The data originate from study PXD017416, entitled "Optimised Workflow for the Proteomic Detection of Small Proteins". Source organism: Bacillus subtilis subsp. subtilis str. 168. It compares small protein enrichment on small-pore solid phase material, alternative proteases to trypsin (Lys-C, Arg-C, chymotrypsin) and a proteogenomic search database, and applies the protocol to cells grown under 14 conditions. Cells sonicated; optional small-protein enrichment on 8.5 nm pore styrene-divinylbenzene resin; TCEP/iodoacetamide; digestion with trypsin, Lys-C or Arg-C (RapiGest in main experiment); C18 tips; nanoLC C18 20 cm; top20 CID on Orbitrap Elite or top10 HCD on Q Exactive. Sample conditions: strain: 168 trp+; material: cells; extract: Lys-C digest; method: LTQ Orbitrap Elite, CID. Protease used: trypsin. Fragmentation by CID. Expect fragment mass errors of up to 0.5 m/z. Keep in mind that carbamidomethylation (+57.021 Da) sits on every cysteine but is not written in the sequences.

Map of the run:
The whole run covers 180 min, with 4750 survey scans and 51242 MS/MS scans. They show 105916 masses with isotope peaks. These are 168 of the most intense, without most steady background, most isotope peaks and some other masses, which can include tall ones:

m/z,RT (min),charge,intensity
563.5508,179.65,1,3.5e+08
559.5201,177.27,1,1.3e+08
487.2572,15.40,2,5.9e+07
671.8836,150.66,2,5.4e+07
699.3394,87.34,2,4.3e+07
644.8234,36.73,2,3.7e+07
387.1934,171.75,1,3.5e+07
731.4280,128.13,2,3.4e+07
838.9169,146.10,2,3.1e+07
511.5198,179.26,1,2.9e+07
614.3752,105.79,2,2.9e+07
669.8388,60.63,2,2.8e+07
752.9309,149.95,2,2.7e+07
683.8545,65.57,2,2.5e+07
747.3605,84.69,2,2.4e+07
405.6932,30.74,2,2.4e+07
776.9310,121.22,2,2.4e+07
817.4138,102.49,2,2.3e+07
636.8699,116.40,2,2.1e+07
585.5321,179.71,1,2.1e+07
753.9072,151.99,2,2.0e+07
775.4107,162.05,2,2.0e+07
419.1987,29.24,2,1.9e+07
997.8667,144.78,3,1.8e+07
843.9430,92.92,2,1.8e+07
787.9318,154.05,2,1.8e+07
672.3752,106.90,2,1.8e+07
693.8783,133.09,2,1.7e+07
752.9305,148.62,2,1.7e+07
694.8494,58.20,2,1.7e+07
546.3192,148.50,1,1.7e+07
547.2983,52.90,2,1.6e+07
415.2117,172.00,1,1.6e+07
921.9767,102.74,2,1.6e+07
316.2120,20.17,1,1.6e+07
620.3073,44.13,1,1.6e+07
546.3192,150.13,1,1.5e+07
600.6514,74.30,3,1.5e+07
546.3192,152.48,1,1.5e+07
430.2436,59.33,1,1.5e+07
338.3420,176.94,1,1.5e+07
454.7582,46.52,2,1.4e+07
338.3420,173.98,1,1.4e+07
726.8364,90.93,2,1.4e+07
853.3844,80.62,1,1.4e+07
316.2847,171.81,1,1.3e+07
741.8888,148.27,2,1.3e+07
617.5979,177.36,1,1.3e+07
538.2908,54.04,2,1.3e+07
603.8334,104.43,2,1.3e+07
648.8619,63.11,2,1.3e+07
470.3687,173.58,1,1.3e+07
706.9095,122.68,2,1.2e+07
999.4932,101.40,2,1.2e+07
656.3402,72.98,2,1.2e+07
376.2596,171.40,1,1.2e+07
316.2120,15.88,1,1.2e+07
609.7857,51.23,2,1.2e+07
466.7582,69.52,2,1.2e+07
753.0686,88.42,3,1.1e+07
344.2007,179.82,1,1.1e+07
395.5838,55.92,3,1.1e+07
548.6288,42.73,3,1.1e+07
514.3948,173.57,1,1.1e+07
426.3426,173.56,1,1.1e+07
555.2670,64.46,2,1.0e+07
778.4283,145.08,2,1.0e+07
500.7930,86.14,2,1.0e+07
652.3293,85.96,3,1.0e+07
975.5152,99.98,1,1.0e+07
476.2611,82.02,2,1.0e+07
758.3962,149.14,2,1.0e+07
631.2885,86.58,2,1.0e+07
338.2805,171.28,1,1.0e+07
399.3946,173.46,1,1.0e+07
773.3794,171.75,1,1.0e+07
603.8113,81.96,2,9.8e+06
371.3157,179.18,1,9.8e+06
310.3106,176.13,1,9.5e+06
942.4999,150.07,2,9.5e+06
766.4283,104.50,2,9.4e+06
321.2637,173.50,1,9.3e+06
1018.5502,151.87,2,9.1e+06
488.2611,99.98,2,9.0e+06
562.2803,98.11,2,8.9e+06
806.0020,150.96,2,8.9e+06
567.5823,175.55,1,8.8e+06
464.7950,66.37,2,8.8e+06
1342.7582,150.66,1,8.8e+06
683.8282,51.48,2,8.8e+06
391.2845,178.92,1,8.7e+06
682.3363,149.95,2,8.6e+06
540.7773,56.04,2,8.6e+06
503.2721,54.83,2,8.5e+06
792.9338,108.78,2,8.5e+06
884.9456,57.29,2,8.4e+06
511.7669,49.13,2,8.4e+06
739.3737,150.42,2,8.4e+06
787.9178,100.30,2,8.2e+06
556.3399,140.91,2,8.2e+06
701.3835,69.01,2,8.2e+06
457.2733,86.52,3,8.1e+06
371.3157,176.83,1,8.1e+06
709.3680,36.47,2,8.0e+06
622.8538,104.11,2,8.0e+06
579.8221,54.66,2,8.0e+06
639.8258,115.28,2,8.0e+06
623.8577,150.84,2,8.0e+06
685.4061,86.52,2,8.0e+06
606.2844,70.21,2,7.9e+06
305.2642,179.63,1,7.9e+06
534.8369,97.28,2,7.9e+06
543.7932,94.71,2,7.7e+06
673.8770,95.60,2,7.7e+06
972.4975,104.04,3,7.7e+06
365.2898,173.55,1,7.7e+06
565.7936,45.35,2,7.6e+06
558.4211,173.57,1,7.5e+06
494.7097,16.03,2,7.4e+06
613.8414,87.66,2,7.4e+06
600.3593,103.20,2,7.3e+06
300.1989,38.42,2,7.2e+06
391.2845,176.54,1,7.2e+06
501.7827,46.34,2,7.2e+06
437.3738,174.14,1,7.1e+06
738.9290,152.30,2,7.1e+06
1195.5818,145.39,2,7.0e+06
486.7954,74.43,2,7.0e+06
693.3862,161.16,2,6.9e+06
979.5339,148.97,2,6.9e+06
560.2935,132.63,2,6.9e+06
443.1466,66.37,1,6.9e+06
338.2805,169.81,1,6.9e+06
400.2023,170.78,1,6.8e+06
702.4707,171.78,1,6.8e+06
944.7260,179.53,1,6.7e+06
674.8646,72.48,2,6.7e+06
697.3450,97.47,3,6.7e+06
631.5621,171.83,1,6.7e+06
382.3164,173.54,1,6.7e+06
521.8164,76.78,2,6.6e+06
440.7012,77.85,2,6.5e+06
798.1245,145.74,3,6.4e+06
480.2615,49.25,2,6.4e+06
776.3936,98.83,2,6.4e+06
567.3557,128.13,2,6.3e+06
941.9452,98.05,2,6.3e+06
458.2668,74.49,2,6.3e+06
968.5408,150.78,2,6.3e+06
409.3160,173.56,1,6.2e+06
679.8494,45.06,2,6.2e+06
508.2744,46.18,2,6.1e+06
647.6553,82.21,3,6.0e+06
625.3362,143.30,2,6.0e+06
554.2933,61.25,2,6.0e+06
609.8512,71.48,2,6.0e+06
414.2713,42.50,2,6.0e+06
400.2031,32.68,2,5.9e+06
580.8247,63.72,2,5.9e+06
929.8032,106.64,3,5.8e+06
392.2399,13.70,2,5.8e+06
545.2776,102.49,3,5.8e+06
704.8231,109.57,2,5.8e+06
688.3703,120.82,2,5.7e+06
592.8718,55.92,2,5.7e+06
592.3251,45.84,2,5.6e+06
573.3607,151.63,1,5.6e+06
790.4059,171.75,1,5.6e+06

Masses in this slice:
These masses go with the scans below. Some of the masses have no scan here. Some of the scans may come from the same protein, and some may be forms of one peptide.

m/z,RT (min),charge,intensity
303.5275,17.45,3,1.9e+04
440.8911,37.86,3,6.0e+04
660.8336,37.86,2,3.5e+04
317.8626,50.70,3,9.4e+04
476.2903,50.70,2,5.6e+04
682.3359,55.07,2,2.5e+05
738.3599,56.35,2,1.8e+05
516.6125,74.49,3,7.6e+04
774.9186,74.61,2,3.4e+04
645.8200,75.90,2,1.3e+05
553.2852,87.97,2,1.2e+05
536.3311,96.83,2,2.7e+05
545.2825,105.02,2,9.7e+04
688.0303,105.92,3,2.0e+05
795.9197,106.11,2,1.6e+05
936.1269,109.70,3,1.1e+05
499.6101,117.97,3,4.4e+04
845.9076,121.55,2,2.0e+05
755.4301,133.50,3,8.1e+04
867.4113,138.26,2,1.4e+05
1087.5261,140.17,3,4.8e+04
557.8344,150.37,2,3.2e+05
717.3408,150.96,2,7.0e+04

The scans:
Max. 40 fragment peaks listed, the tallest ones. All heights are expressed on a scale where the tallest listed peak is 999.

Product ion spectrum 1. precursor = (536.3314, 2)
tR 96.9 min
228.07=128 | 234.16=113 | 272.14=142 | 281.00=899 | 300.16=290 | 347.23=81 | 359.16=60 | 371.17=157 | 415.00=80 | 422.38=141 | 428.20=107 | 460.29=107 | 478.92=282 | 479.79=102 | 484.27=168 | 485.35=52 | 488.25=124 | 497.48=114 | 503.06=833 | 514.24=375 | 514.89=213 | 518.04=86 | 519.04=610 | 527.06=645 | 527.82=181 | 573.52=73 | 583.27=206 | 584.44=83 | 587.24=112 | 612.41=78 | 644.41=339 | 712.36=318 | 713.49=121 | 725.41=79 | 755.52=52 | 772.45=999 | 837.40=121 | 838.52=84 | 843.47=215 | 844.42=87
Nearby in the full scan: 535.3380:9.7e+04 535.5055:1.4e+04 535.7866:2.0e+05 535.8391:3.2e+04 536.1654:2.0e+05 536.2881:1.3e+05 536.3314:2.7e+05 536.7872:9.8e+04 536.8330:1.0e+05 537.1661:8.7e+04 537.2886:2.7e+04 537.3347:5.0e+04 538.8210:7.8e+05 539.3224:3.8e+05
Assignment: LWQALILSK (99%)
Labelled peaks:
228.07=128 <n/a> | 234.16=113 <y2> | 272.14=142 <a2> | 281.00=899 <n/a> | 300.16=290 <b2> | 347.23=81 <y3> | 359.16=60 <n/a> | 371.17=157 <n/a> | 415.00=80 <n/a> | 422.38=141 <n/a> | 428.20=107 <b3> | 460.29=107 <y4> | 478.92=282 <n/a> | 479.79=102 <n/a> | 484.27=168 <n/a> | 485.35=52 <n/a> | 488.25=124 <n/a> | 497.48=114 <n/a> | 503.06=833 <n/a> | 514.24=375 <n/a> | 514.89=213 <n/a> | 518.04=86 <n/a> | 519.04=610 <n/a> | 527.06=645 <precursor-H2O^2> | 527.82=181 <n/a> | 573.52=73 <y5> | 583.27=206 <n/a> | 584.44=83 <n/a> | 587.24=112 <n/a> | 612.41=78 <b5> | 644.41=339 <y6> | 712.36=318 <n/a> | 713.49=121 <n/a> | 725.41=79 <b6> | 755.52=52 <y7-NH3> | 772.45=999 <y7> | 837.40=121 <n/a> | 838.52=84 <n/a> | 843.47=215 <n/a> | 844.42=87 <n/a>

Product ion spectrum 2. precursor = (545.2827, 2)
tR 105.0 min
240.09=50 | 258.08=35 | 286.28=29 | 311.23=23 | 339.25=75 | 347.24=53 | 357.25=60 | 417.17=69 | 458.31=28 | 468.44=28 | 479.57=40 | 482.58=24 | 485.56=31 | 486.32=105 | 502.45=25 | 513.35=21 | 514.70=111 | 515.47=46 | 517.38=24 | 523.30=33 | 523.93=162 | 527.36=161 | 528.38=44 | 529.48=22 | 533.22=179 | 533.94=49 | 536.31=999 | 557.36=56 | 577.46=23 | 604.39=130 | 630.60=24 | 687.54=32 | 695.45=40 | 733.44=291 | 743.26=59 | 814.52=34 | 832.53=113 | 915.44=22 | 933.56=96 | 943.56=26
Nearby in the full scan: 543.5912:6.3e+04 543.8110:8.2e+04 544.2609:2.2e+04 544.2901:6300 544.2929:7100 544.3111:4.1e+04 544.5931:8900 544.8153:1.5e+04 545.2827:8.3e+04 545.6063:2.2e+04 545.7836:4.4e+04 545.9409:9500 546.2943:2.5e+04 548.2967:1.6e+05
Assignment: [Carbamyl]-LTVEAWAEK (85%); else none of these (15%)
Labelled peaks:
240.09=50 <n/a> | 258.08=35 <n/a> | 286.28=29 <n/a> | 311.23=23 <n/a> | 339.25=75 <b3-H2O> | 347.24=53 <y3> | 357.25=60 <b3> | 417.17=69 <n/a> | 458.31=28 <n/a> | 468.44=28 <b4-H2O> | 479.57=40 <n/a> | 482.58=24 <n/a> | 485.56=31 <n/a> | 486.32=105 <b4> | 502.45=25 <n/a> | 513.35=21 <n/a> | 514.70=111 <n/a> | 515.47=46 <n/a> | 517.38=24 <n/a> | 523.30=33 <n/a> | 523.93=162 <n/a> | 527.36=161 <n/a> | 528.38=44 <n/a> | 529.48=22 <n/a> | 533.22=179 <y4> | 533.94=49 <n/a> | 536.31=999 <precursor-H2O^2> | 557.36=56 <b5> | 577.46=23 <n/a> | 604.39=130 <y5> | 630.60=24 <n/a> | 687.54=32 <n/a> | 695.45=40 <n/a> | 733.44=291 <y6> | 743.26=59 <n/a> | 814.52=34 <n/a> | 832.53=113 <y7> | 915.44=22 <n/a> | 933.56=96 <y8> | 943.56=26 <b8>

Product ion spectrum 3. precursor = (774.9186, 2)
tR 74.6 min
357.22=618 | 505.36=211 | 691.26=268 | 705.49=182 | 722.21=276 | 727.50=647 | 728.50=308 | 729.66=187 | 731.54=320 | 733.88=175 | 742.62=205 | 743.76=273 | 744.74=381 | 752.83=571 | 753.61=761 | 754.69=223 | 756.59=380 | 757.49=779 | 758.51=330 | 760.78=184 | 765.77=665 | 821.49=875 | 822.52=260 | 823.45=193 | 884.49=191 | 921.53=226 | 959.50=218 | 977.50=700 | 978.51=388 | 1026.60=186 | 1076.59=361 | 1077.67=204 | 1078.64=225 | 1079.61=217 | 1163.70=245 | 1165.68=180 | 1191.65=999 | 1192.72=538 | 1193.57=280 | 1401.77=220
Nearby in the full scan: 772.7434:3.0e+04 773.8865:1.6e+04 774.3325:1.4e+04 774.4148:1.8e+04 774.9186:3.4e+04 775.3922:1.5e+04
Assignment: YAMRALDEQIPLK isolated at M+1 (75%); else none of these (25%)
Labelled peaks:
357.22=618 <y3> | 505.36=211 <b4-NH3> | 691.26=268 <n/a> | 705.49=182 <n/a> | 722.21=276 <n/a> | 727.50=647 <y6> | 728.50=308 <y6 13C> | 729.66=187 <n/a> | 731.54=320 <n/a> | 733.88=175 <n/a> | 742.62=205 <n/a> | 743.76=273 <n/a> | 744.74=381 <n/a> | 752.83=571 <n/a> | 753.61=761 <n/a> | 754.69=223 <n/a> | 756.59=380 <n/a> | 757.49=779 <n/a> | 758.51=330 <n/a> | 760.78=184 <n/a> | 765.77=665 <precursor-H2O^2> | 821.49=875 <b7> | 822.52=260 <b7 13C> | 823.45=193 <n/a> | 884.49=191 <n/a> | 921.53=226 <n/a> | 959.50=218 <n/a> | 977.50=700 <n/a> | 978.51=388 <n/a> | 1026.60=186 <y9> | 1076.59=361 <n/a> | 1077.67=204 <n/a> | 1078.64=225 <b9> | 1079.61=217 <n/a> | 1163.70=245 <n/a> | 1165.68=180 <y10-NH3> | 1191.65=999 <b10> | 1192.72=538 <b10 13C> | 1193.57=280 <n/a> | 1401.77=220 <b12>

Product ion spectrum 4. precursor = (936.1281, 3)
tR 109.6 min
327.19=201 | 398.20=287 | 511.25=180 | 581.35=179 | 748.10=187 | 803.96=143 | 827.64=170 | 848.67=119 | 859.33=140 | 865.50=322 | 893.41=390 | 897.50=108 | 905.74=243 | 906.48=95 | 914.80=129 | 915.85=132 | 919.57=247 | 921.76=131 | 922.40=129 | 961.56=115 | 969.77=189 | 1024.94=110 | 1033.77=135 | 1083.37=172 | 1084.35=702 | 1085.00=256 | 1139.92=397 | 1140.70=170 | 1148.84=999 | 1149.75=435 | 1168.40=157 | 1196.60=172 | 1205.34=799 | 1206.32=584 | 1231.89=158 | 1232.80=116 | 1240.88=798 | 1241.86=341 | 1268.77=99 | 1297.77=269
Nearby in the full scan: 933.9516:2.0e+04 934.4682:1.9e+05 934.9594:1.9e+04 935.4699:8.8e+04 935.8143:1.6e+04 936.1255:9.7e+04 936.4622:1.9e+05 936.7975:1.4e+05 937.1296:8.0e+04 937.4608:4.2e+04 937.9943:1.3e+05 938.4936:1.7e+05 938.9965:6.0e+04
Assignment: [Carbamyl]-GILALETQQNSDTTYRLYDYDRK (40%); else none of these (60%)
Labelled peaks:
327.19=201 <b3> | 398.20=287 <b4> | 511.25=180 <b5> | 581.35=179 <y4> | 748.10=187 <n/a> | 803.96=143 <y19^3> | 827.64=170 <y20^3> | 848.67=119 <y13^2> | 859.33=140 <y6> | 865.50=322 <y21^3> | 893.41=390 <n/a> | 897.50=108 <n/a> | 905.74=243 <y14^2> | 906.48=95 <n/a> | 914.80=129 <n/a> | 915.85=132 <n/a> | 919.57=247 <n/a> | 921.76=131 <n/a> | 922.40=129 <n/a> | 961.56=115 <n/a> | 969.77=189 <y15^2> | 1024.94=110 <n/a> | 1033.77=135 <y16^2> | 1083.37=172 <n/a> | 1084.35=702 <y17^2> | 1085.00=256 <n/a> | 1139.92=397 <n/a> | 1140.70=170 <n/a> | 1148.84=999 <y18^2> | 1149.75=435 <n/a> | 1168.40=157 <n/a> | 1196.60=172 <n/a> | 1205.34=799 <y19^2> | 1206.32=584 <n/a> | 1231.89=158 <n/a> | 1232.80=116 <n/a> | 1240.88=798 <y20^2> | 1241.86=341 <n/a> | 1268.77=99 <n/a> | 1297.77=269 <n/a>

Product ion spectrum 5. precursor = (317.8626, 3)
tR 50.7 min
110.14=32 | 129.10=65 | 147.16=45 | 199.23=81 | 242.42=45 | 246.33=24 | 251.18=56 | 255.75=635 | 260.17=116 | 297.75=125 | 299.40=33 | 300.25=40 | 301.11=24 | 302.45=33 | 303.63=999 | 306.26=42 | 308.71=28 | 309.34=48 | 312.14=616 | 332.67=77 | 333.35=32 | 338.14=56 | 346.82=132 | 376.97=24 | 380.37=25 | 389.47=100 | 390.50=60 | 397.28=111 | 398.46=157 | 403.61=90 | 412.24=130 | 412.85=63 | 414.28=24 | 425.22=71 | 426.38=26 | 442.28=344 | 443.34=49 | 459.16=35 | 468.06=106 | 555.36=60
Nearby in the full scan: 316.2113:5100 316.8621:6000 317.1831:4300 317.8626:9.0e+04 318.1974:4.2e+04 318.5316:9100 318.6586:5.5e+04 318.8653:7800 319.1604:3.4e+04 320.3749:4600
Assignment: [Carbamyl]-LRELHLK (90%)
Labelled peaks:
110.14=32 <imm. H> | 129.10=65 <n/a> | 147.16=45 <y1> | 199.23=81 <y3^2> | 242.42=45 <n/a> | 246.33=24 <n/a> | 251.18=56 <n/a> | 255.75=635 <y4^2> | 260.17=116 <y2> | 297.75=125 <n/a> | 299.40=33 <n/a> | 300.25=40 <n/a> | 301.11=24 <n/a> | 302.45=33 <n/a> | 303.63=999 <n/a> | 306.26=42 <n/a> | 308.71=28 <n/a> | 309.34=48 <n/a> | 312.14=616 <precursor-H2O^3> | 332.67=77 <n/a> | 333.35=32 <n/a> | 338.14=56 <n/a> | 346.82=132 <b5^2> | 376.97=24 <n/a> | 380.37=25 <n/a> | 389.47=100 <y6-H2O^2> | 390.50=60 <n/a> | 397.28=111 <y3> | 398.46=157 <y6^2> | 403.61=90 <b6^2> | 412.24=130 <n/a> | 412.85=63 <n/a> | 414.28=24 <a3> | 425.22=71 <b3-NH3> | 426.38=26 <b3-NH3 13C> | 442.28=344 <b3> | 443.34=49 <b3 13C> | 459.16=35 <n/a> | 468.06=106 <n/a> | 555.36=60 <b4>

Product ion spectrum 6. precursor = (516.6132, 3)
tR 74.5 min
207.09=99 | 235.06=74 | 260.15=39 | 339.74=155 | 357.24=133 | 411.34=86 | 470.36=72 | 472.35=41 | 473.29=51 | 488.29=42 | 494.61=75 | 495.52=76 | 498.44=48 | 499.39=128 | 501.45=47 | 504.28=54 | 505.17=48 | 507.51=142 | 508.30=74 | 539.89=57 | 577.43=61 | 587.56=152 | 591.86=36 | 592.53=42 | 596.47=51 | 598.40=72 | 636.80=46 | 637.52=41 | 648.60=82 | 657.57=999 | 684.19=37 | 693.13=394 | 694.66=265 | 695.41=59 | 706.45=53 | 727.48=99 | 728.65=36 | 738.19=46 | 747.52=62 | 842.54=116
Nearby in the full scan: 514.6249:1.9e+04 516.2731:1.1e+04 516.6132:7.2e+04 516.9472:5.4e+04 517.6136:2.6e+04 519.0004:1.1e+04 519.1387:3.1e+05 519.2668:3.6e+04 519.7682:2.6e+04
Assignment: YAMRALDEQIPLK (99%)
Labelled peaks:
207.09=99 <a2> | 235.06=74 <b2> | 260.15=39 <y2> | 339.74=155 <n/a> | 357.24=133 <y3> | 411.34=86 <b7^2> | 470.36=72 <y4> | 472.35=41 <n/a> | 473.29=51 <n/a> | 488.29=42 <n/a> | 494.61=75 <n/a> | 495.52=76 <n/a> | 498.44=48 <n/a> | 499.39=128 <n/a> | 501.45=47 <n/a> | 504.28=54 <b4-H2O> | 505.17=48 <n/a> | 507.51=142 <n/a> | 508.30=74 <n/a> | 539.89=57 <b9^2> | 577.43=61 <n/a> | 587.56=152 <b10-H2O^2> | 591.86=36 <y10^2> | 592.53=42 <n/a> | 596.47=51 <b10^2> | 598.40=72 <y5> | 636.80=46 <n/a> | 637.52=41 <n/a> | 648.60=82 <y11-H2O^2> | 657.57=999 <y11^2> | 684.19=37 <n/a> | 693.13=394 <y12^2> | 694.66=265 <n/a> | 695.41=59 <n/a> | 706.45=53 <b6> | 727.48=99 <y6> | 728.65=36 <y6 13C> | 738.19=46 <n/a> | 747.52=62 <n/a> | 842.54=116 <y7>

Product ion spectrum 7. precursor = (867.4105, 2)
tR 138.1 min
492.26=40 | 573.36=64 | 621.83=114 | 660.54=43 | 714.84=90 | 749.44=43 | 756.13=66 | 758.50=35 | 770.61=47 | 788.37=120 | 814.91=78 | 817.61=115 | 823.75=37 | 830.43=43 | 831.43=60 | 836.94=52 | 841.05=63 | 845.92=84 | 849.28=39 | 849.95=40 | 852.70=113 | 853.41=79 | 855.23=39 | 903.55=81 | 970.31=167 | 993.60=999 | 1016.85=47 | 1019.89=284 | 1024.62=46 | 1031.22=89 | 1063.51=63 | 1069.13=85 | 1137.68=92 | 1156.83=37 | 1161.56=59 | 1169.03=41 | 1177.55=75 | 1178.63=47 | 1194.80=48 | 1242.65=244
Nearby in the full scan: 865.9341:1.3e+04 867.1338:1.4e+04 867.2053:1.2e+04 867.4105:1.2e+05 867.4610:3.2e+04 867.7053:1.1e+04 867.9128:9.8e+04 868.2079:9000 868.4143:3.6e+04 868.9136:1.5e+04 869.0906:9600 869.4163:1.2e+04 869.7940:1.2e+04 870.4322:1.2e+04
Assignment: [Carbamyl]-DFWPELDQSPTRIS (85%); else none of these (15%)
Labelled peaks:
492.26=40 <b3> | 573.36=64 <y5> | 621.83=114 <y11^2> | 660.54=43 <y6> | 714.84=90 <y12^2> | 749.44=43 <n/a> | 756.13=66 <n/a> | 758.50=35 <n/a> | 770.61=47 <n/a> | 788.37=120 <y7> | 814.91=78 <n/a> | 817.61=115 <n/a> | 823.75=37 <n/a> | 830.43=43 <n/a> | 831.43=60 <b6> | 836.94=52 <n/a> | 841.05=63 <n/a> | 845.92=84 <n/a> | 849.28=39 <n/a> | 849.95=40 <n/a> | 852.70=113 <n/a> | 853.41=79 <n/a> | 855.23=39 <n/a> | 903.55=81 <y8> | 970.31=167 <n/a> | 993.60=999 <n/a> | 1016.85=47 <n/a> | 1019.89=284 <n/a> | 1024.62=46 <n/a> | 1031.22=89 <n/a> | 1063.51=63 <n/a> | 1069.13=85 <n/a> | 1137.68=92 <n/a> | 1156.83=37 <n/a> | 1161.56=59 <b9> | 1169.03=41 <n/a> | 1177.55=75 <n/a> | 1178.63=47 <n/a> | 1194.80=48 <n/a> | 1242.65=244 <y11>

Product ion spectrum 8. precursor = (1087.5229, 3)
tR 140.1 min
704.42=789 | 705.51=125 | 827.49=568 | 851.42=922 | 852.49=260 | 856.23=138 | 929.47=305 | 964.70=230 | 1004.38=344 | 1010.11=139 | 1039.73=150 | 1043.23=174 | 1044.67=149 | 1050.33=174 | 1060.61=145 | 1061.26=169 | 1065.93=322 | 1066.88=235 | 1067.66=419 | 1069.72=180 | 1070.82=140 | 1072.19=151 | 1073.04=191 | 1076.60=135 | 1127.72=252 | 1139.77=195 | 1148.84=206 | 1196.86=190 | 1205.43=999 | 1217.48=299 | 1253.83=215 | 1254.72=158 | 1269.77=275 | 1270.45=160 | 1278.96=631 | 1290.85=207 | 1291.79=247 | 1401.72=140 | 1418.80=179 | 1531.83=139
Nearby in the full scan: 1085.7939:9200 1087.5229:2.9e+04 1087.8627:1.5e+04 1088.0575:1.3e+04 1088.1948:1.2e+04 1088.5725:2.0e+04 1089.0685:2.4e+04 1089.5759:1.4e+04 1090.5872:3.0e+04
Assignment: ARDVQAADPDTLPN[Deamidated]TYLQYYLFPDDMVK (80%); else none of these (20%)
Labelled peaks:
704.42=789 <y6> | 705.51=125 <y6 13C> | 827.49=568 <b8> | 851.42=922 <y7> | 852.49=260 <y7 13C> | 856.23=138 <n/a> | 929.47=305 <n/a> | 964.70=230 <y8> | 1004.38=344 <y16^2> | 1010.11=139 <n/a> | 1039.73=150 <b10> | 1043.23=174 <n/a> | 1044.67=149 <n/a> | 1050.33=174 <n/a> | 1060.61=145 <n/a> | 1061.26=169 <y17^2> | 1065.93=322 <n/a> | 1066.88=235 <n/a> | 1067.66=419 <b19^2> | 1069.72=180 <n/a> | 1070.82=140 <n/a> | 1072.19=151 <n/a> | 1073.04=191 <n/a> | 1076.60=135 <n/a> | 1127.72=252 <y9> | 1139.77=195 <n/a> | 1148.84=206 <n/a> | 1196.86=190 <b21-H2O^2> | 1205.43=999 <b21^2> | 1217.48=299 <n/a> | 1253.83=215 <b12> | 1254.72=158 <b12 13C> | 1269.77=275 <n/a> | 1270.45=160 <b22-H2O^2> | 1278.96=631 <b22^2> | 1290.85=207 <y10> | 1291.79=247 <n/a> | 1401.72=140 <n/a> | 1418.80=179 <y11> | 1531.83=139 <y12>

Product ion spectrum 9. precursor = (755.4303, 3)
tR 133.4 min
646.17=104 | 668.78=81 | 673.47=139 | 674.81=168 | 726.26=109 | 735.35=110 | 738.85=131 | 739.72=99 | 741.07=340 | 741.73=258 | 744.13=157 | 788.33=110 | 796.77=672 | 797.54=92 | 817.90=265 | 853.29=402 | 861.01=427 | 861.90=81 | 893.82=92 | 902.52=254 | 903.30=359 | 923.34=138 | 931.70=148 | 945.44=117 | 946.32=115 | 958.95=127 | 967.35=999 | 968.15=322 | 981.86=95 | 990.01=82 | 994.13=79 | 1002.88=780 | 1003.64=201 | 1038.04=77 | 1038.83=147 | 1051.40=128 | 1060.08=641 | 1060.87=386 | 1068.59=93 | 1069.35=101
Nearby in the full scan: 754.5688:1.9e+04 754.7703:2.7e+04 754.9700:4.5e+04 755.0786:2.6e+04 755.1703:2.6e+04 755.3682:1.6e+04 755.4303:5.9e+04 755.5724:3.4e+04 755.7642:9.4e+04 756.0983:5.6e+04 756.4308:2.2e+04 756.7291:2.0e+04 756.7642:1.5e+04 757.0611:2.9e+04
Assignment: [Carbamyl]-TVPNARVARLILEDLVEANK (35%); else none of these (65%)
Labelled peaks:
646.17=104 <n/a> | 668.78=81 <n/a> | 673.47=139 <y6> | 674.81=168 <b12^2 or y18^3> | 726.26=109 <n/a> | 735.35=110 <n/a> | 738.85=131 <b13^2> | 739.72=99 <n/a> | 741.07=340 <n/a> | 741.73=258 <n/a> | 744.13=157 <n/a> | 788.33=110 <y7> | 796.77=672 <b14^2> | 797.54=92 <n/a> | 817.90=265 <n/a> | 853.29=402 <b15^2> | 861.01=427 <n/a> | 861.90=81 <n/a> | 893.82=92 <n/a> | 902.52=254 <b16^2> | 903.30=359 <n/a> | 923.34=138 <n/a> | 931.70=148 <n/a> | 945.44=117 <n/a> | 946.32=115 <n/a> | 958.95=127 <n/a> | 967.35=999 <b17^2> | 968.15=322 <n/a> | 981.86=95 <n/a> | 990.01=82 <n/a> | 994.13=79 <n/a> | 1002.88=780 <b18^2> | 1003.64=201 <n/a> | 1038.04=77 <n/a> | 1038.83=147 <n/a> | 1051.40=128 <n/a> | 1060.08=641 <b19^2> | 1060.87=386 <n/a> | 1068.59=93 <n/a> | 1069.35=101 <n/a>

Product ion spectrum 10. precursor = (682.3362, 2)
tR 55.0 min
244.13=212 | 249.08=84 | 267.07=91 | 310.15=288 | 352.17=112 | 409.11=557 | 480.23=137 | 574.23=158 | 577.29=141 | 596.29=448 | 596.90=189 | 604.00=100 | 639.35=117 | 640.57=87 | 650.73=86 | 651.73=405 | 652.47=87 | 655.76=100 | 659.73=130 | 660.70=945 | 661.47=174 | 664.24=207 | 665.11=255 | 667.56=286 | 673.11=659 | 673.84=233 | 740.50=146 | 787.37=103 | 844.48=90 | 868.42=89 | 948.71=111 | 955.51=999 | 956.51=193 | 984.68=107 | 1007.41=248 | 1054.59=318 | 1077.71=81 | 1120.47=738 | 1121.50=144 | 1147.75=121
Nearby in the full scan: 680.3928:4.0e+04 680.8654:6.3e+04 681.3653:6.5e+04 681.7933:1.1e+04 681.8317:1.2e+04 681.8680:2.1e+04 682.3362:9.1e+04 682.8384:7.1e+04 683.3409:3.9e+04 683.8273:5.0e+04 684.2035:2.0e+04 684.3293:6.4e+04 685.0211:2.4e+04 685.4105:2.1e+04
Assignment: [Carbamyl]-EHVSQYGYIPK (85%); else none of these (15%)
Labelled peaks:
244.13=212 <y2> | 249.08=84 <n/a> | 267.07=91 <n/a> | 310.15=288 <b2> | 352.17=112 <n/a> | 409.11=557 <b3> | 480.23=137 <n/a> | 574.23=158 <n/a> | 577.29=141 <y5> | 596.29=448 <y10^2> | 596.90=189 <n/a> | 604.00=100 <n/a> | 639.35=117 <n/a> | 640.57=87 <n/a> | 650.73=86 <n/a> | 651.73=405 <n/a> | 652.47=87 <n/a> | 655.76=100 <n/a> | 659.73=130 <n/a> | 660.70=945 <n/a> | 661.47=174 <n/a> | 664.24=207 <n/a> | 665.11=255 <n/a> | 667.56=286 <n/a> | 673.11=659 <precursor-H2O^2> | 673.84=233 <n/a> | 740.50=146 <y6> | 787.37=103 <b6> | 844.48=90 <b7> | 868.42=89 <y7> | 948.71=111 <n/a> | 955.51=999 <y8> | 956.51=193 <y8 13C> | 984.68=107 <n/a> | 1007.41=248 <b8> | 1054.59=318 <y9> | 1077.71=81 <n/a> | 1120.47=738 <b9> | 1121.50=144 <b9 13C> | 1147.75=121 <n/a>

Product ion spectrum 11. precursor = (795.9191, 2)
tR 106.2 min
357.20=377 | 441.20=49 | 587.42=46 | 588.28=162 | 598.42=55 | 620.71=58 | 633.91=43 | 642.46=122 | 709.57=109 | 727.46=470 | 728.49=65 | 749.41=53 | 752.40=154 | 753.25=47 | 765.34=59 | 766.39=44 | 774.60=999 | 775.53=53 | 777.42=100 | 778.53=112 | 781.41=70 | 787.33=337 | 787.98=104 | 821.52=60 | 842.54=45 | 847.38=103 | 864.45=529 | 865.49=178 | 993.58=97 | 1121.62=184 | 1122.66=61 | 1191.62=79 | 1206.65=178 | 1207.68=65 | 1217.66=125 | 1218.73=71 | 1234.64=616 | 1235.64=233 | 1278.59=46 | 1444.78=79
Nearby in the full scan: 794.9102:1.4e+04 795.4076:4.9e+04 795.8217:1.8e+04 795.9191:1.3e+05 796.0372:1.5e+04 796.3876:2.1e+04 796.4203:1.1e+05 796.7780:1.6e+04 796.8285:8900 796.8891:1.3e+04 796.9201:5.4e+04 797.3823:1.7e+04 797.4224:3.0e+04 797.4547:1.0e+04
Compared with scan 6, the neutral mass is about 43.01 Da heavier. The peaks in common include that scan's y3, y5, y6 and y7. Moved by the same mass: that scan's b6 to 749.41.
Assignment: [Carbamyl]-YAMRALDEQIPLK (55%); else none of these (45%)
Labelled peaks:
357.20=377 <y3> | 441.20=49 <n/a> | 587.42=46 <n/a> | 588.28=162 <n/a> | 598.42=55 <y5> | 620.71=58 <n/a> | 633.91=43 <n/a> | 642.46=122 <n/a> | 709.57=109 <y6-H2O> | 727.46=470 <y6> | 728.49=65 <y6 13C> | 749.41=53 <b6> | 752.40=154 <n/a> | 753.25=47 <n/a> | 765.34=59 <n/a> | 766.39=44 <n/a> | 774.60=999 <n/a> | 775.53=53 <n/a> | 777.42=100 <n/a> | 778.53=112 <n/a> | 781.41=70 <n/a> | 787.33=337 <precursor-H2O^2> | 787.98=104 <n/a> | 821.52=60 <n/a> | 842.54=45 <y7> | 847.38=103 <b7-NH3> | 864.45=529 <b7> | 865.49=178 <b7 13C> | 993.58=97 <b8> | 1121.62=184 <b9> | 1122.66=61 <b9 13C> | 1191.62=79 <n/a> | 1206.65=178 <a10> | 1207.68=65 <n/a> | 1217.66=125 <b10-NH3> | 1218.73=71 <b10-NH3 13C> | 1234.64=616 <b10> | 1235.64=233 <b10 13C> | 1278.59=46 <n/a> | 1444.78=79 <b12>

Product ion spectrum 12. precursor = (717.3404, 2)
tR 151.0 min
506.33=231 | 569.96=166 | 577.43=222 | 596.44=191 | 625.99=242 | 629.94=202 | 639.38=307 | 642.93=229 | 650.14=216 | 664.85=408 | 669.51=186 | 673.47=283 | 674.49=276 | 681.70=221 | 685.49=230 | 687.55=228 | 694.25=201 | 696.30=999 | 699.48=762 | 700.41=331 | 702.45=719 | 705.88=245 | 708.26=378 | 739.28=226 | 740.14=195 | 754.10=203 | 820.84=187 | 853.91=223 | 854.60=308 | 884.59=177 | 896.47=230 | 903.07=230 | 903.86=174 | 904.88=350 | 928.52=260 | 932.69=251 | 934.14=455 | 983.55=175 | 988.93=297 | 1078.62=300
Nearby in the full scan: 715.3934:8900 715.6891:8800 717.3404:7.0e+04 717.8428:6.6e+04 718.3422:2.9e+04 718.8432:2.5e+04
Assignment: [Carbamyl]-LEGYAECIVSHL (30%); else none of these (70%)
Labelled peaks:
506.33=231 <b4> | 569.96=166 <n/a> | 577.43=222 <b5> | 596.44=191 <n/a> | 625.99=242 <n/a> | 629.94=202 <n/a> | 639.38=307 <y11^2> | 642.93=229 <n/a> | 650.14=216 <n/a> | 664.85=408 <n/a> | 669.51=186 <n/a> | 673.47=283 <n/a> | 674.49=276 <n/a> | 681.70=221 <n/a> | 685.49=230 <n/a> | 687.55=228 <n/a> | 694.25=201 <n/a> | 696.30=999 <n/a> | 699.48=762 <n/a> | 700.41=331 <n/a> | 702.45=719 <n/a> | 705.88=245 <n/a> | 708.26=378 <precursor-H2O^2> | 739.28=226 <n/a> | 740.14=195 <n/a> | 754.10=203 <n/a> | 820.84=187 <n/a> | 853.91=223 <n/a> | 854.60=308 <n/a> | 884.59=177 <n/a> | 896.47=230 <n/a> | 903.07=230 <n/a> | 903.86=174 <n/a> | 904.88=350 <n/a> | 928.52=260 <y8> | 932.69=251 <n/a> | 934.14=455 <n/a> | 983.55=175 <n/a> | 988.93=297 <n/a> | 1078.62=300 <b9>

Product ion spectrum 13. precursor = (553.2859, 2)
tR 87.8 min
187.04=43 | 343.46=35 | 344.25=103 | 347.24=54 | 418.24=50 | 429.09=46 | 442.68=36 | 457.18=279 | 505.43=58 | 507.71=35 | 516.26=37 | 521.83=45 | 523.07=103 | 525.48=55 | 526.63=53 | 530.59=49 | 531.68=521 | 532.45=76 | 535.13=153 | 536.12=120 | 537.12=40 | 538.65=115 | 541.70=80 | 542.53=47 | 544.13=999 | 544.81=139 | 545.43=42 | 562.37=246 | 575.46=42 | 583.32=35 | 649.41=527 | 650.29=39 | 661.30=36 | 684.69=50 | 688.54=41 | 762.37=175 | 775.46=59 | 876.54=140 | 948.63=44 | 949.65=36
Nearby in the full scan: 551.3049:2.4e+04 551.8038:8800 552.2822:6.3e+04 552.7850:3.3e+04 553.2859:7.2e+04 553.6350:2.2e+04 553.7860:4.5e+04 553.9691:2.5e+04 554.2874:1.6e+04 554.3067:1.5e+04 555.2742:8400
Assignment: [Carbamyl]-WNLSGSASLK (90%)
Labelled peaks:
187.04=43 <n/a> | 343.46=35 <n/a> | 344.25=103 <b2> | 347.24=54 <y3> | 418.24=50 <y4> | 429.09=46 <n/a> | 442.68=36 <n/a> | 457.18=279 <b3> | 505.43=58 <y5> | 507.71=35 <n/a> | 516.26=37 <a4> | 521.83=45 <n/a> | 523.07=103 <n/a> | 525.48=55 <n/a> | 526.63=53 <n/a> | 530.59=49 <n/a> | 531.68=521 <n/a> | 532.45=76 <n/a> | 535.13=153 <n/a> | 536.12=120 <n/a> | 537.12=40 <n/a> | 538.65=115 <n/a> | 541.70=80 <n/a> | 542.53=47 <n/a> | 544.13=999 <n/a> | 544.81=139 <n/a> | 545.43=42 <n/a> | 562.37=246 <y6> | 575.46=42 <n/a> | 583.32=35 <b5-H2O> | 649.41=527 <y7> | 650.29=39 <y7 13C> | 661.30=36 <n/a> | 684.69=50 <n/a> | 688.54=41 <n/a> | 762.37=175 <y8> | 775.46=59 <n/a> | 876.54=140 <y9> | 948.63=44 <n/a> | 949.65=36 <n/a>

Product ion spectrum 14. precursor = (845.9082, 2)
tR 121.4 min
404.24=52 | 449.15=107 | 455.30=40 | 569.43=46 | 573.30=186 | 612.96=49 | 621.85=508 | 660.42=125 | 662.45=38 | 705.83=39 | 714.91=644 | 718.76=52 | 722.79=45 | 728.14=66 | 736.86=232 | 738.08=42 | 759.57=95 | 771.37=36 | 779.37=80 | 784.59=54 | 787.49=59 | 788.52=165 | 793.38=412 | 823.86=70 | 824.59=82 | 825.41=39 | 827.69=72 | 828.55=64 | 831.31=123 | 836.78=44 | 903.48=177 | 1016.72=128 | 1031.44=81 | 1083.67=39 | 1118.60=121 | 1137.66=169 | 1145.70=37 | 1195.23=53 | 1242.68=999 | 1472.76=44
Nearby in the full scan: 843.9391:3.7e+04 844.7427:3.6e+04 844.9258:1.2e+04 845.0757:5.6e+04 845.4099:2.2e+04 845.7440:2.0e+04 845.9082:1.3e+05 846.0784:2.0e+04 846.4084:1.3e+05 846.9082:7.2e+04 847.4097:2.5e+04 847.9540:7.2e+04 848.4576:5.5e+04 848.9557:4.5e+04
Relative to scan 7, this peptide measures about 43.00 Da lighter. The peaks in common include that scan's y5, y6, y11, y11^2 and y12^2. Shifted by that mass: that scan's b3 to 449.15, b9 to 1118.60.
Assignment: DFWPELDQSPTRIS (99%)
Labelled peaks:
404.24=52 <n/a> | 449.15=107 <b3> | 455.30=40 <n/a> | 569.43=46 <n/a> | 573.30=186 <y5> | 612.96=49 <y11-H2O^2> | 621.85=508 <y11^2> | 660.42=125 <y6> | 662.45=38 <n/a> | 705.83=39 <n/a> | 714.91=644 <y12^2> | 718.76=52 <n/a> | 722.79=45 <n/a> | 728.14=66 <n/a> | 736.86=232 <b12^2> | 738.08=42 <n/a> | 759.57=95 <n/a> | 771.37=36 <n/a> | 779.37=80 <n/a> | 784.59=54 <n/a> | 787.49=59 <n/a> | 788.52=165 <y7 or b6> | 793.38=412 <b13^2> | 823.86=70 <n/a> | 824.59=82 <n/a> | 825.41=39 <n/a> | 827.69=72 <n/a> | 828.55=64 <n/a> | 831.31=123 <n/a> | 836.78=44 <n/a> | 903.48=177 <y8 or b7> | 1016.72=128 <y9> | 1031.44=81 <b8> | 1083.67=39 <n/a> | 1118.60=121 <b9> | 1137.66=169 <n/a> | 1145.70=37 <y10> | 1195.23=53 <n/a> | 1242.68=999 <y11> | 1472.76=44 <b12>

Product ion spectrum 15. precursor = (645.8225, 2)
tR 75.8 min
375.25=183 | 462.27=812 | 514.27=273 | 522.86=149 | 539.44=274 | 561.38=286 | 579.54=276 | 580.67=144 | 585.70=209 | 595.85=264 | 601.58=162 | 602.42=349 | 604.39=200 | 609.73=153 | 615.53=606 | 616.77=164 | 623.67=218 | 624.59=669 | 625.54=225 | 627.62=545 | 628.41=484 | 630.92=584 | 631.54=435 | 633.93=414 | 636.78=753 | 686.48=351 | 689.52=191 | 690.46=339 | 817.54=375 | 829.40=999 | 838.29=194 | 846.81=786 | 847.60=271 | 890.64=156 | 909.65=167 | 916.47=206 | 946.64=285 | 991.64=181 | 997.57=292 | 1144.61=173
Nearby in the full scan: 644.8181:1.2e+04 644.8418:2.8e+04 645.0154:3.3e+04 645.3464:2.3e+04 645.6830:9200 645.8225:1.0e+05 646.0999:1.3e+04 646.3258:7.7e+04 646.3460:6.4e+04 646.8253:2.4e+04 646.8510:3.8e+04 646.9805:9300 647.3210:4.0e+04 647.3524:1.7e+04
Assignment: [Carbamyl]-GLMEQQVSVEK (70%); else none of these (30%)
Labelled peaks:
375.25=183 <y3> | 462.27=812 <y4> | 514.27=273 <n/a> | 522.86=149 <n/a> | 539.44=274 <y9^2> | 561.38=286 <y5> | 579.54=276 <n/a> | 580.67=144 <n/a> | 585.70=209 <n/a> | 595.85=264 <y10^2> | 601.58=162 <n/a> | 602.42=349 <b5> | 604.39=200 <n/a> | 609.73=153 <n/a> | 615.53=606 <n/a> | 616.77=164 <n/a> | 623.67=218 <n/a> | 624.59=669 <n/a> | 625.54=225 <n/a> | 627.62=545 <n/a> | 628.41=484 <n/a> | 630.92=584 <n/a> | 631.54=435 <n/a> | 633.93=414 <n/a> | 636.78=753 <precursor-H2O^2> | 686.48=351 <n/a> | 689.52=191 <y6> | 690.46=339 <n/a> | 817.54=375 <y7> | 829.40=999 <b7> | 838.29=194 <n/a> | 846.81=786 <n/a> | 847.60=271 <n/a> | 890.64=156 <n/a> | 909.65=167 <n/a> | 916.47=206 <b8> | 946.64=285 <y8> | 991.64=181 <n/a> | 997.57=292 <b9-H2O> | 1144.61=173 <b10>

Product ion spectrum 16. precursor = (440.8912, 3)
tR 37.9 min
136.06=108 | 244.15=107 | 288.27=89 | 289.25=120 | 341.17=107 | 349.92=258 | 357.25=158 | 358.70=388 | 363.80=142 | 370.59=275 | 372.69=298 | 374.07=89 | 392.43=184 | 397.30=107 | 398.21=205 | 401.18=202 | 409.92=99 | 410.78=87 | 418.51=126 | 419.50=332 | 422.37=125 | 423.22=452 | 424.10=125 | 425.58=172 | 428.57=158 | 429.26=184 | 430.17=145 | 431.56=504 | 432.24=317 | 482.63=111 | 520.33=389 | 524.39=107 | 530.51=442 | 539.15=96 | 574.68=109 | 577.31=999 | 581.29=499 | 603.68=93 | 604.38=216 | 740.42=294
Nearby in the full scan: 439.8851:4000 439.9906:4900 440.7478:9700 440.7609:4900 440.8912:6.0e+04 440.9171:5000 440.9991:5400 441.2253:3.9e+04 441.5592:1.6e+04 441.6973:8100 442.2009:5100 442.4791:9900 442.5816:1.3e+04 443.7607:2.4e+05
Relative to scan 10, the neutral mass is about 43.01 Da lighter. Recurring here: scan 10's y2, y5 and y6.
Assignment: EHVSQYGYIPK (99%)
Labelled peaks:
136.06=108 <imm. Y> | 244.15=107 <y2> | 288.27=89 <n/a> | 289.25=120 <y5^2> | 341.17=107 <n/a> | 349.92=258 <n/a> | 357.25=158 <y3> | 358.70=388 <n/a> | 363.80=142 <b6-H2O^2> | 370.59=275 <y6^2> | 372.69=298 <b6^2> | 374.07=89 <n/a> | 392.43=184 <n/a> | 397.30=107 <n/a> | 398.21=205 <y10^3> | 401.18=202 <b7^2> | 409.92=99 <n/a> | 410.78=87 <n/a> | 418.51=126 <n/a> | 419.50=332 <n/a> | 422.37=125 <n/a> | 423.22=452 <n/a> | 424.10=125 <n/a> | 425.58=172 <n/a> | 428.57=158 <n/a> | 429.26=184 <n/a> | 430.17=145 <n/a> | 431.56=504 <n/a> | 432.24=317 <n/a> | 482.63=111 <b8^2> | 520.33=389 <y4> | 524.39=107 <n/a> | 530.51=442 <b9-H2O^2> | 539.15=96 <b9^2> | 574.68=109 <n/a> | 577.31=999 <y5> | 581.29=499 <b5> | 603.68=93 <n/a> | 604.38=216 <n/a> | 740.42=294 <y6>

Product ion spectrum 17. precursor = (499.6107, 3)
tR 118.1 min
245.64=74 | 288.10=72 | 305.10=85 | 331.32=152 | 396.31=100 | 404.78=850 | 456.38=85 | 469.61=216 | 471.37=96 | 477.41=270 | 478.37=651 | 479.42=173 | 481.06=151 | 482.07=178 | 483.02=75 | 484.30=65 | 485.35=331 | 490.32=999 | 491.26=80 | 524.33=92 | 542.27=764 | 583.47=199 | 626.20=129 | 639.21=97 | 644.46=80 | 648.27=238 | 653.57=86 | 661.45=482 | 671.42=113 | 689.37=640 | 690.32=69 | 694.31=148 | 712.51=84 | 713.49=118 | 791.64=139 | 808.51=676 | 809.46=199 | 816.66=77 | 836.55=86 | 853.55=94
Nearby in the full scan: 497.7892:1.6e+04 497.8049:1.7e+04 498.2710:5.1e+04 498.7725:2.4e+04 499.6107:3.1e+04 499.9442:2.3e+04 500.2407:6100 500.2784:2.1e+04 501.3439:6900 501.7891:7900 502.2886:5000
Assignment: TTEPLFFK[Carbamyl]PVFK (90%)
Labelled peaks:
245.64=74 <y4^2> | 288.10=72 <n/a> | 305.10=85 <n/a> | 331.32=152 <y5^2> | 396.31=100 <n/a> | 404.78=850 <y6^2> | 456.38=85 <n/a> | 469.61=216 <n/a> | 471.37=96 <n/a> | 477.41=270 <n/a> | 478.37=651 <y7^2> | 479.42=173 <n/a> | 481.06=151 <n/a> | 482.07=178 <n/a> | 483.02=75 <n/a> | 484.30=65 <n/a> | 485.35=331 <n/a> | 490.32=999 <y4> | 491.26=80 <y4 13C> | 524.33=92 <b5-H2O> | 542.27=764 <b5> | 583.47=199 <y9^2> | 626.20=129 <n/a> | 639.21=97 <n/a> | 644.46=80 <n/a> | 648.27=238 <y10^2> | 653.57=86 <n/a> | 661.45=482 <y5> | 671.42=113 <n/a> | 689.37=640 <b6> | 690.32=69 <b6 13C> | 694.31=148 <n/a> | 712.51=84 <n/a> | 713.49=118 <n/a> | 791.64=139 <n/a> | 808.51=676 <y6> | 809.46=199 <y6 13C> | 816.66=77 <n/a> | 836.55=86 <b7> | 853.55=94 <n/a>

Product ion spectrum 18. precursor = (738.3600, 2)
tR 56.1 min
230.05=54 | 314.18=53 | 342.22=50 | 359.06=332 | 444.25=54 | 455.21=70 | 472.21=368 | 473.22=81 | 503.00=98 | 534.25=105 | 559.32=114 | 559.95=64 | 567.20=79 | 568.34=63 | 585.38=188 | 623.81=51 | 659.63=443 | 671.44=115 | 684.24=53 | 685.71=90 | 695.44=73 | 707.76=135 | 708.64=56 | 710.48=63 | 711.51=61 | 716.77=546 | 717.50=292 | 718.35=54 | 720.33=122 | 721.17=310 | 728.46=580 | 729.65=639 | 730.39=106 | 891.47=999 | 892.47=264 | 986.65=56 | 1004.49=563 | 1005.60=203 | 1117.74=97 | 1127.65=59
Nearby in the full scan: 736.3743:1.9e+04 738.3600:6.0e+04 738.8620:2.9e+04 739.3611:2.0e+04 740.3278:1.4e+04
Assignment: [Carbamyl]-DAEIIYGHNATTK (70%); else none of these (30%)
Labelled peaks:
230.05=54 <b2> | 314.18=53 <n/a> | 342.22=50 <b3-NH3> | 359.06=332 <b3> | 444.25=54 <a4> | 455.21=70 <b4-NH3> | 472.21=368 <b4> | 473.22=81 <b4 13C> | 503.00=98 <y9^2> | 534.25=105 <y5> | 559.32=114 <y10^2> | 559.95=64 <n/a> | 567.20=79 <b5-H2O> | 568.34=63 <n/a> | 585.38=188 <b5> | 623.81=51 <y11^2> | 659.63=443 <y12^2> | 671.44=115 <y6> | 684.24=53 <n/a> | 685.71=90 <n/a> | 695.44=73 <n/a> | 707.76=135 <n/a> | 708.64=56 <n/a> | 710.48=63 <y7-H2O> | 711.51=61 <n/a> | 716.77=546 <n/a> | 717.50=292 <n/a> | 718.35=54 <n/a> | 720.33=122 <a6> | 721.17=310 <n/a> | 728.46=580 <y7> | 729.65=639 <precursor-H2O^2> | 730.39=106 <b6-H2O> | 891.47=999 <y8> | 892.47=264 <y8 13C> | 986.65=56 <y9-H2O> | 1004.49=563 <y9> | 1005.60=203 <y9 13C> | 1117.74=97 <y10> | 1127.65=59 <b10>

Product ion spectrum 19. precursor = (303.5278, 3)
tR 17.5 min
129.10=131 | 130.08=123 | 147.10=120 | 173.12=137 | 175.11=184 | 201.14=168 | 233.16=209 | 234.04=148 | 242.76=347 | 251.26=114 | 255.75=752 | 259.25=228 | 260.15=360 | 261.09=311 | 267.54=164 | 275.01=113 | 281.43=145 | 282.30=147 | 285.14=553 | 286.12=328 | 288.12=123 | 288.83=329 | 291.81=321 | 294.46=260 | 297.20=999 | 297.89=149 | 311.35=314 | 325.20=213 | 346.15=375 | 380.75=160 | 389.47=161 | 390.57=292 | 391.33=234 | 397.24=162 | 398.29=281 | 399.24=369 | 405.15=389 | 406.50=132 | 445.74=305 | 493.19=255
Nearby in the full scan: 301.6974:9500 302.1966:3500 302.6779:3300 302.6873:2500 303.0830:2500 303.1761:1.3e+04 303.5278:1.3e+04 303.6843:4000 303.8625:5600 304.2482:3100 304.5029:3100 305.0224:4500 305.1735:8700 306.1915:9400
Against scan 5, the neutral mass is about 43.00 Da lighter. Recurring here: that scan's y1, y2, y3, y4^2 and y6^2. Shifted by that mass, divided by the ion's charge: that scan's b3 to 399.24, b5^2 to 325.20.
Assignment: LRELHLK (98%)
Labelled peaks:
129.10=131 <y1-H2O> | 130.08=123 <n/a> | 147.10=120 <y1> | 173.12=137 <n/a> | 175.11=184 <n/a> | 201.14=168 <n/a> | 233.16=209 <n/a> | 234.04=148 <n/a> | 242.76=347 <n/a> | 251.26=114 <n/a> | 255.75=752 <y4^2> | 259.25=228 <n/a> | 260.15=360 <y2> | 261.09=311 <n/a> | 267.54=164 <n/a> | 275.01=113 <n/a> | 281.43=145 <n/a> | 282.30=147 <n/a> | 285.14=553 <n/a> | 286.12=328 <n/a> | 288.12=123 <n/a> | 288.83=329 <n/a> | 291.81=321 <n/a> | 294.46=260 <n/a> | 297.20=999 <n/a> | 297.89=149 <n/a> | 311.35=314 <n/a> | 325.20=213 <b5^2> | 346.15=375 <n/a> | 380.75=160 <n/a> | 389.47=161 <n/a> | 390.57=292 <n/a> | 391.33=234 <n/a> | 397.24=162 <y3> | 398.29=281 <y6^2> | 399.24=369 <b3> | 405.15=389 <n/a> | 406.50=132 <n/a> | 445.74=305 <n/a> | 493.19=255 <n/a>

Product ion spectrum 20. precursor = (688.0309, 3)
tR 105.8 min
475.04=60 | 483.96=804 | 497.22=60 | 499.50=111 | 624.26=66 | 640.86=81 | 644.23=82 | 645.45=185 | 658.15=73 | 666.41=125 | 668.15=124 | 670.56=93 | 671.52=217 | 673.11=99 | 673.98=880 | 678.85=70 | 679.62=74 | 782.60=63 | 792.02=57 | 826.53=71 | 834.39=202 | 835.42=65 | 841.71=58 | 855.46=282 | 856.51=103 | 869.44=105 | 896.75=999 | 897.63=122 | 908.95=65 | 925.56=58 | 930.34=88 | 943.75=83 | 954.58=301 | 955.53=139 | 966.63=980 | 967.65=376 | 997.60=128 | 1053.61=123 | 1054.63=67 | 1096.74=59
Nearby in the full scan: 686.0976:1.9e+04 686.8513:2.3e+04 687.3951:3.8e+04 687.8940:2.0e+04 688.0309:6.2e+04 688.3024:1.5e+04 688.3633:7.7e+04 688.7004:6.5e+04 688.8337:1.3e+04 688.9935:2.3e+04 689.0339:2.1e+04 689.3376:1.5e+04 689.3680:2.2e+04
Assignment: [Carbamyl]-VKPGDFFYVPSGTVHAIGK (35%); else none of these (65%)
Labelled peaks:
475.04=60 <n/a> | 483.96=804 <y10^2> | 497.22=60 <n/a> | 499.50=111 <b8^2> | 624.26=66 <y6> | 640.86=81 <b11^2 or y18^3> | 644.23=82 <n/a> | 645.45=185 <n/a> | 658.15=73 <n/a> | 666.41=125 <n/a> | 668.15=124 <n/a> | 670.56=93 <n/a> | 671.52=217 <n/a> | 673.11=99 <n/a> | 673.98=880 <n/a> | 678.85=70 <n/a> | 679.62=74 <y13-H2O^2> | 782.60=63 <y8> | 792.02=57 <n/a> | 826.53=71 <n/a> | 834.39=202 <b7> | 835.42=65 <b7 13C> | 841.71=58 <n/a> | 855.46=282 <n/a> | 856.51=103 <n/a> | 869.44=105 <y9> | 896.75=999 <y17^2> | 897.63=122 <n/a> | 908.95=65 <n/a> | 925.56=58 <n/a> | 930.34=88 <b17^2> | 943.75=83 <n/a> | 954.58=301 <n/a> | 955.53=139 <n/a> | 966.63=980 <y10> | 967.65=376 <y10 13C> | 997.60=128 <b8> | 1053.61=123 <n/a> | 1054.63=67 <n/a> | 1096.74=59 <b9>

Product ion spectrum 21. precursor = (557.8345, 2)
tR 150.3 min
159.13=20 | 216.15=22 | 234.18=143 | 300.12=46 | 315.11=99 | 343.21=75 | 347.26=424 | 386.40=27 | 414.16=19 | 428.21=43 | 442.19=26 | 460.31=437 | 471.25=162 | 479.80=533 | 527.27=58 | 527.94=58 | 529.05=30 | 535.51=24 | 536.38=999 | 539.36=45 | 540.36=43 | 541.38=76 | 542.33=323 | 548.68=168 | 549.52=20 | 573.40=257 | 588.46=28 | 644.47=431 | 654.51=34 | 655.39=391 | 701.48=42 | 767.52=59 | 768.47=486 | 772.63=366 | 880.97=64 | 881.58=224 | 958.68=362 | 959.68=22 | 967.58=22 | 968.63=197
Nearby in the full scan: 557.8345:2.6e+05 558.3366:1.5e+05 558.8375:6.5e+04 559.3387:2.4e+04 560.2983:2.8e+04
Compared with scan 1, the neutral mass is about 43.01 Da heavier. Recurring here: that scan's y2, y3, y4, y5, y6 and y7. Shifted by that mass: scan 1's b2 to 343.21, b3 to 471.25, b5 to 655.39, b6 to 768.47.
Assignment: [Carbamyl]-LWQALILSK (90%)
Labelled peaks:
159.13=20 <imm. W> | 216.15=22 <y2-H2O> | 234.18=143 <y2> | 300.12=46 <n/a> | 315.11=99 <a2> | 343.21=75 <b2> | 347.26=424 <y3> | 386.40=27 <n/a> | 414.16=19 <n/a> | 428.21=43 <n/a> | 442.19=26 <n/a> | 460.31=437 <y4> | 471.25=162 <b3> | 479.80=533 <y8^2> | 527.27=58 <n/a> | 527.94=58 <n/a> | 529.05=30 <n/a> | 535.51=24 <n/a> | 536.38=999 <n/a> | 539.36=45 <n/a> | 540.36=43 <n/a> | 541.38=76 <n/a> | 542.33=323 <b4> | 548.68=168 <precursor-H2O^2> | 549.52=20 <n/a> | 573.40=257 <y5> | 588.46=28 <n/a> | 644.47=431 <y6> | 654.51=34 <n/a> | 655.39=391 <b5> | 701.48=42 <n/a> | 767.52=59 <n/a> | 768.47=486 <b6> | 772.63=366 <y7> | 880.97=64 <n/a> | 881.58=224 <b7> | 958.68=362 <y8> | 959.68=22 <y8 13C> | 967.58=22 <n/a> | 968.63=197 <b8>

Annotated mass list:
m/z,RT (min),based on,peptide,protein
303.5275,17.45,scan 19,LRELHLK,manA
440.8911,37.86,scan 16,EHVSQYGYIPK,glvA
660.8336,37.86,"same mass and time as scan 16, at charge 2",EHVSQYGYIPK,glvA
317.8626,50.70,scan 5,[Carbamyl]-LRELHLK,manA
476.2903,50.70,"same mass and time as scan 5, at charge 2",[Carbamyl]-LRELHLK,manA
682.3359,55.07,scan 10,[Carbamyl]-EHVSQYGYIPK,glvA
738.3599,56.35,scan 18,[Carbamyl]-DAEIIYGHNATTK (uncertain),"manA, if the peptide is right"
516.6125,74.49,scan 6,YAMRALDEQIPLK,glvA
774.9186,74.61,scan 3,YAMRALDEQIPLK isolated at M+1 (uncertain),"glvA, if the peptide is right"
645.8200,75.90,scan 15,[Carbamyl]-GLMEQQVSVEK (uncertain),"glvA, if the peptide is right"
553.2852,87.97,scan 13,[Carbamyl]-WNLSGSASLK,manA
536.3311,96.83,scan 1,LWQALILSK,glvA
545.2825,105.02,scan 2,[Carbamyl]-LTVEAWAEK,glvA
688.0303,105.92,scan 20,[Carbamyl]-VKPGDFFYVPSGTVHAIGK (only a guess),"manA, if the peptide is right"
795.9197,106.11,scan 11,[Carbamyl]-YAMRALDEQIPLK (uncertain),"glvA, if the peptide is right"
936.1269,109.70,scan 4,[Carbamyl]-GILALETQQNSDTTYRLYDYDRK (only a guess),"manA, if the peptide is right"
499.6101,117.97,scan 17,TTEPLFFK[Carbamyl]PVFK,manA
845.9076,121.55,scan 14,DFWPELDQSPTRIS,glvA
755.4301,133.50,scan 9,[Carbamyl]-TVPNARVARLILEDLVEANK (only a guess),"glvA, if the peptide is right"
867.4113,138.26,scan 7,[Carbamyl]-DFWPELDQSPTRIS,glvA
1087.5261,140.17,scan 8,ARDVQAADPDTLPN[Deamidated]TYLQYYLFPDDMVK (uncertain),"glvA, if the peptide is right"
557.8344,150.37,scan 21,[Carbamyl]-LWQALILSK,glvA
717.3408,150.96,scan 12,[Carbamyl]-LEGYAECIVSHL (only a guess),"manA, if the peptide is right"

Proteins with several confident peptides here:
- Scans 1, 2, 6, 7, 10, 14, 16 and 21: 5 peptides of Maltose-6'-phosphate glucosidase (glvA, P54716). These scans cover residues 92-104, 223-233, 394-402, 407-415 and 436-449 of its 449 residues. Scans 3, 8, 9, 11 and 15 may belong here too.
- Scans 5, 13, 17 and 19: 3 peptides of Mannose-6-phosphate isomerase ManA (manA, O31646). These scans cover residues 2-13, 205-211 and 252-261 of its 315 residues. Scans 4, 12, 18 and 20 may belong here too.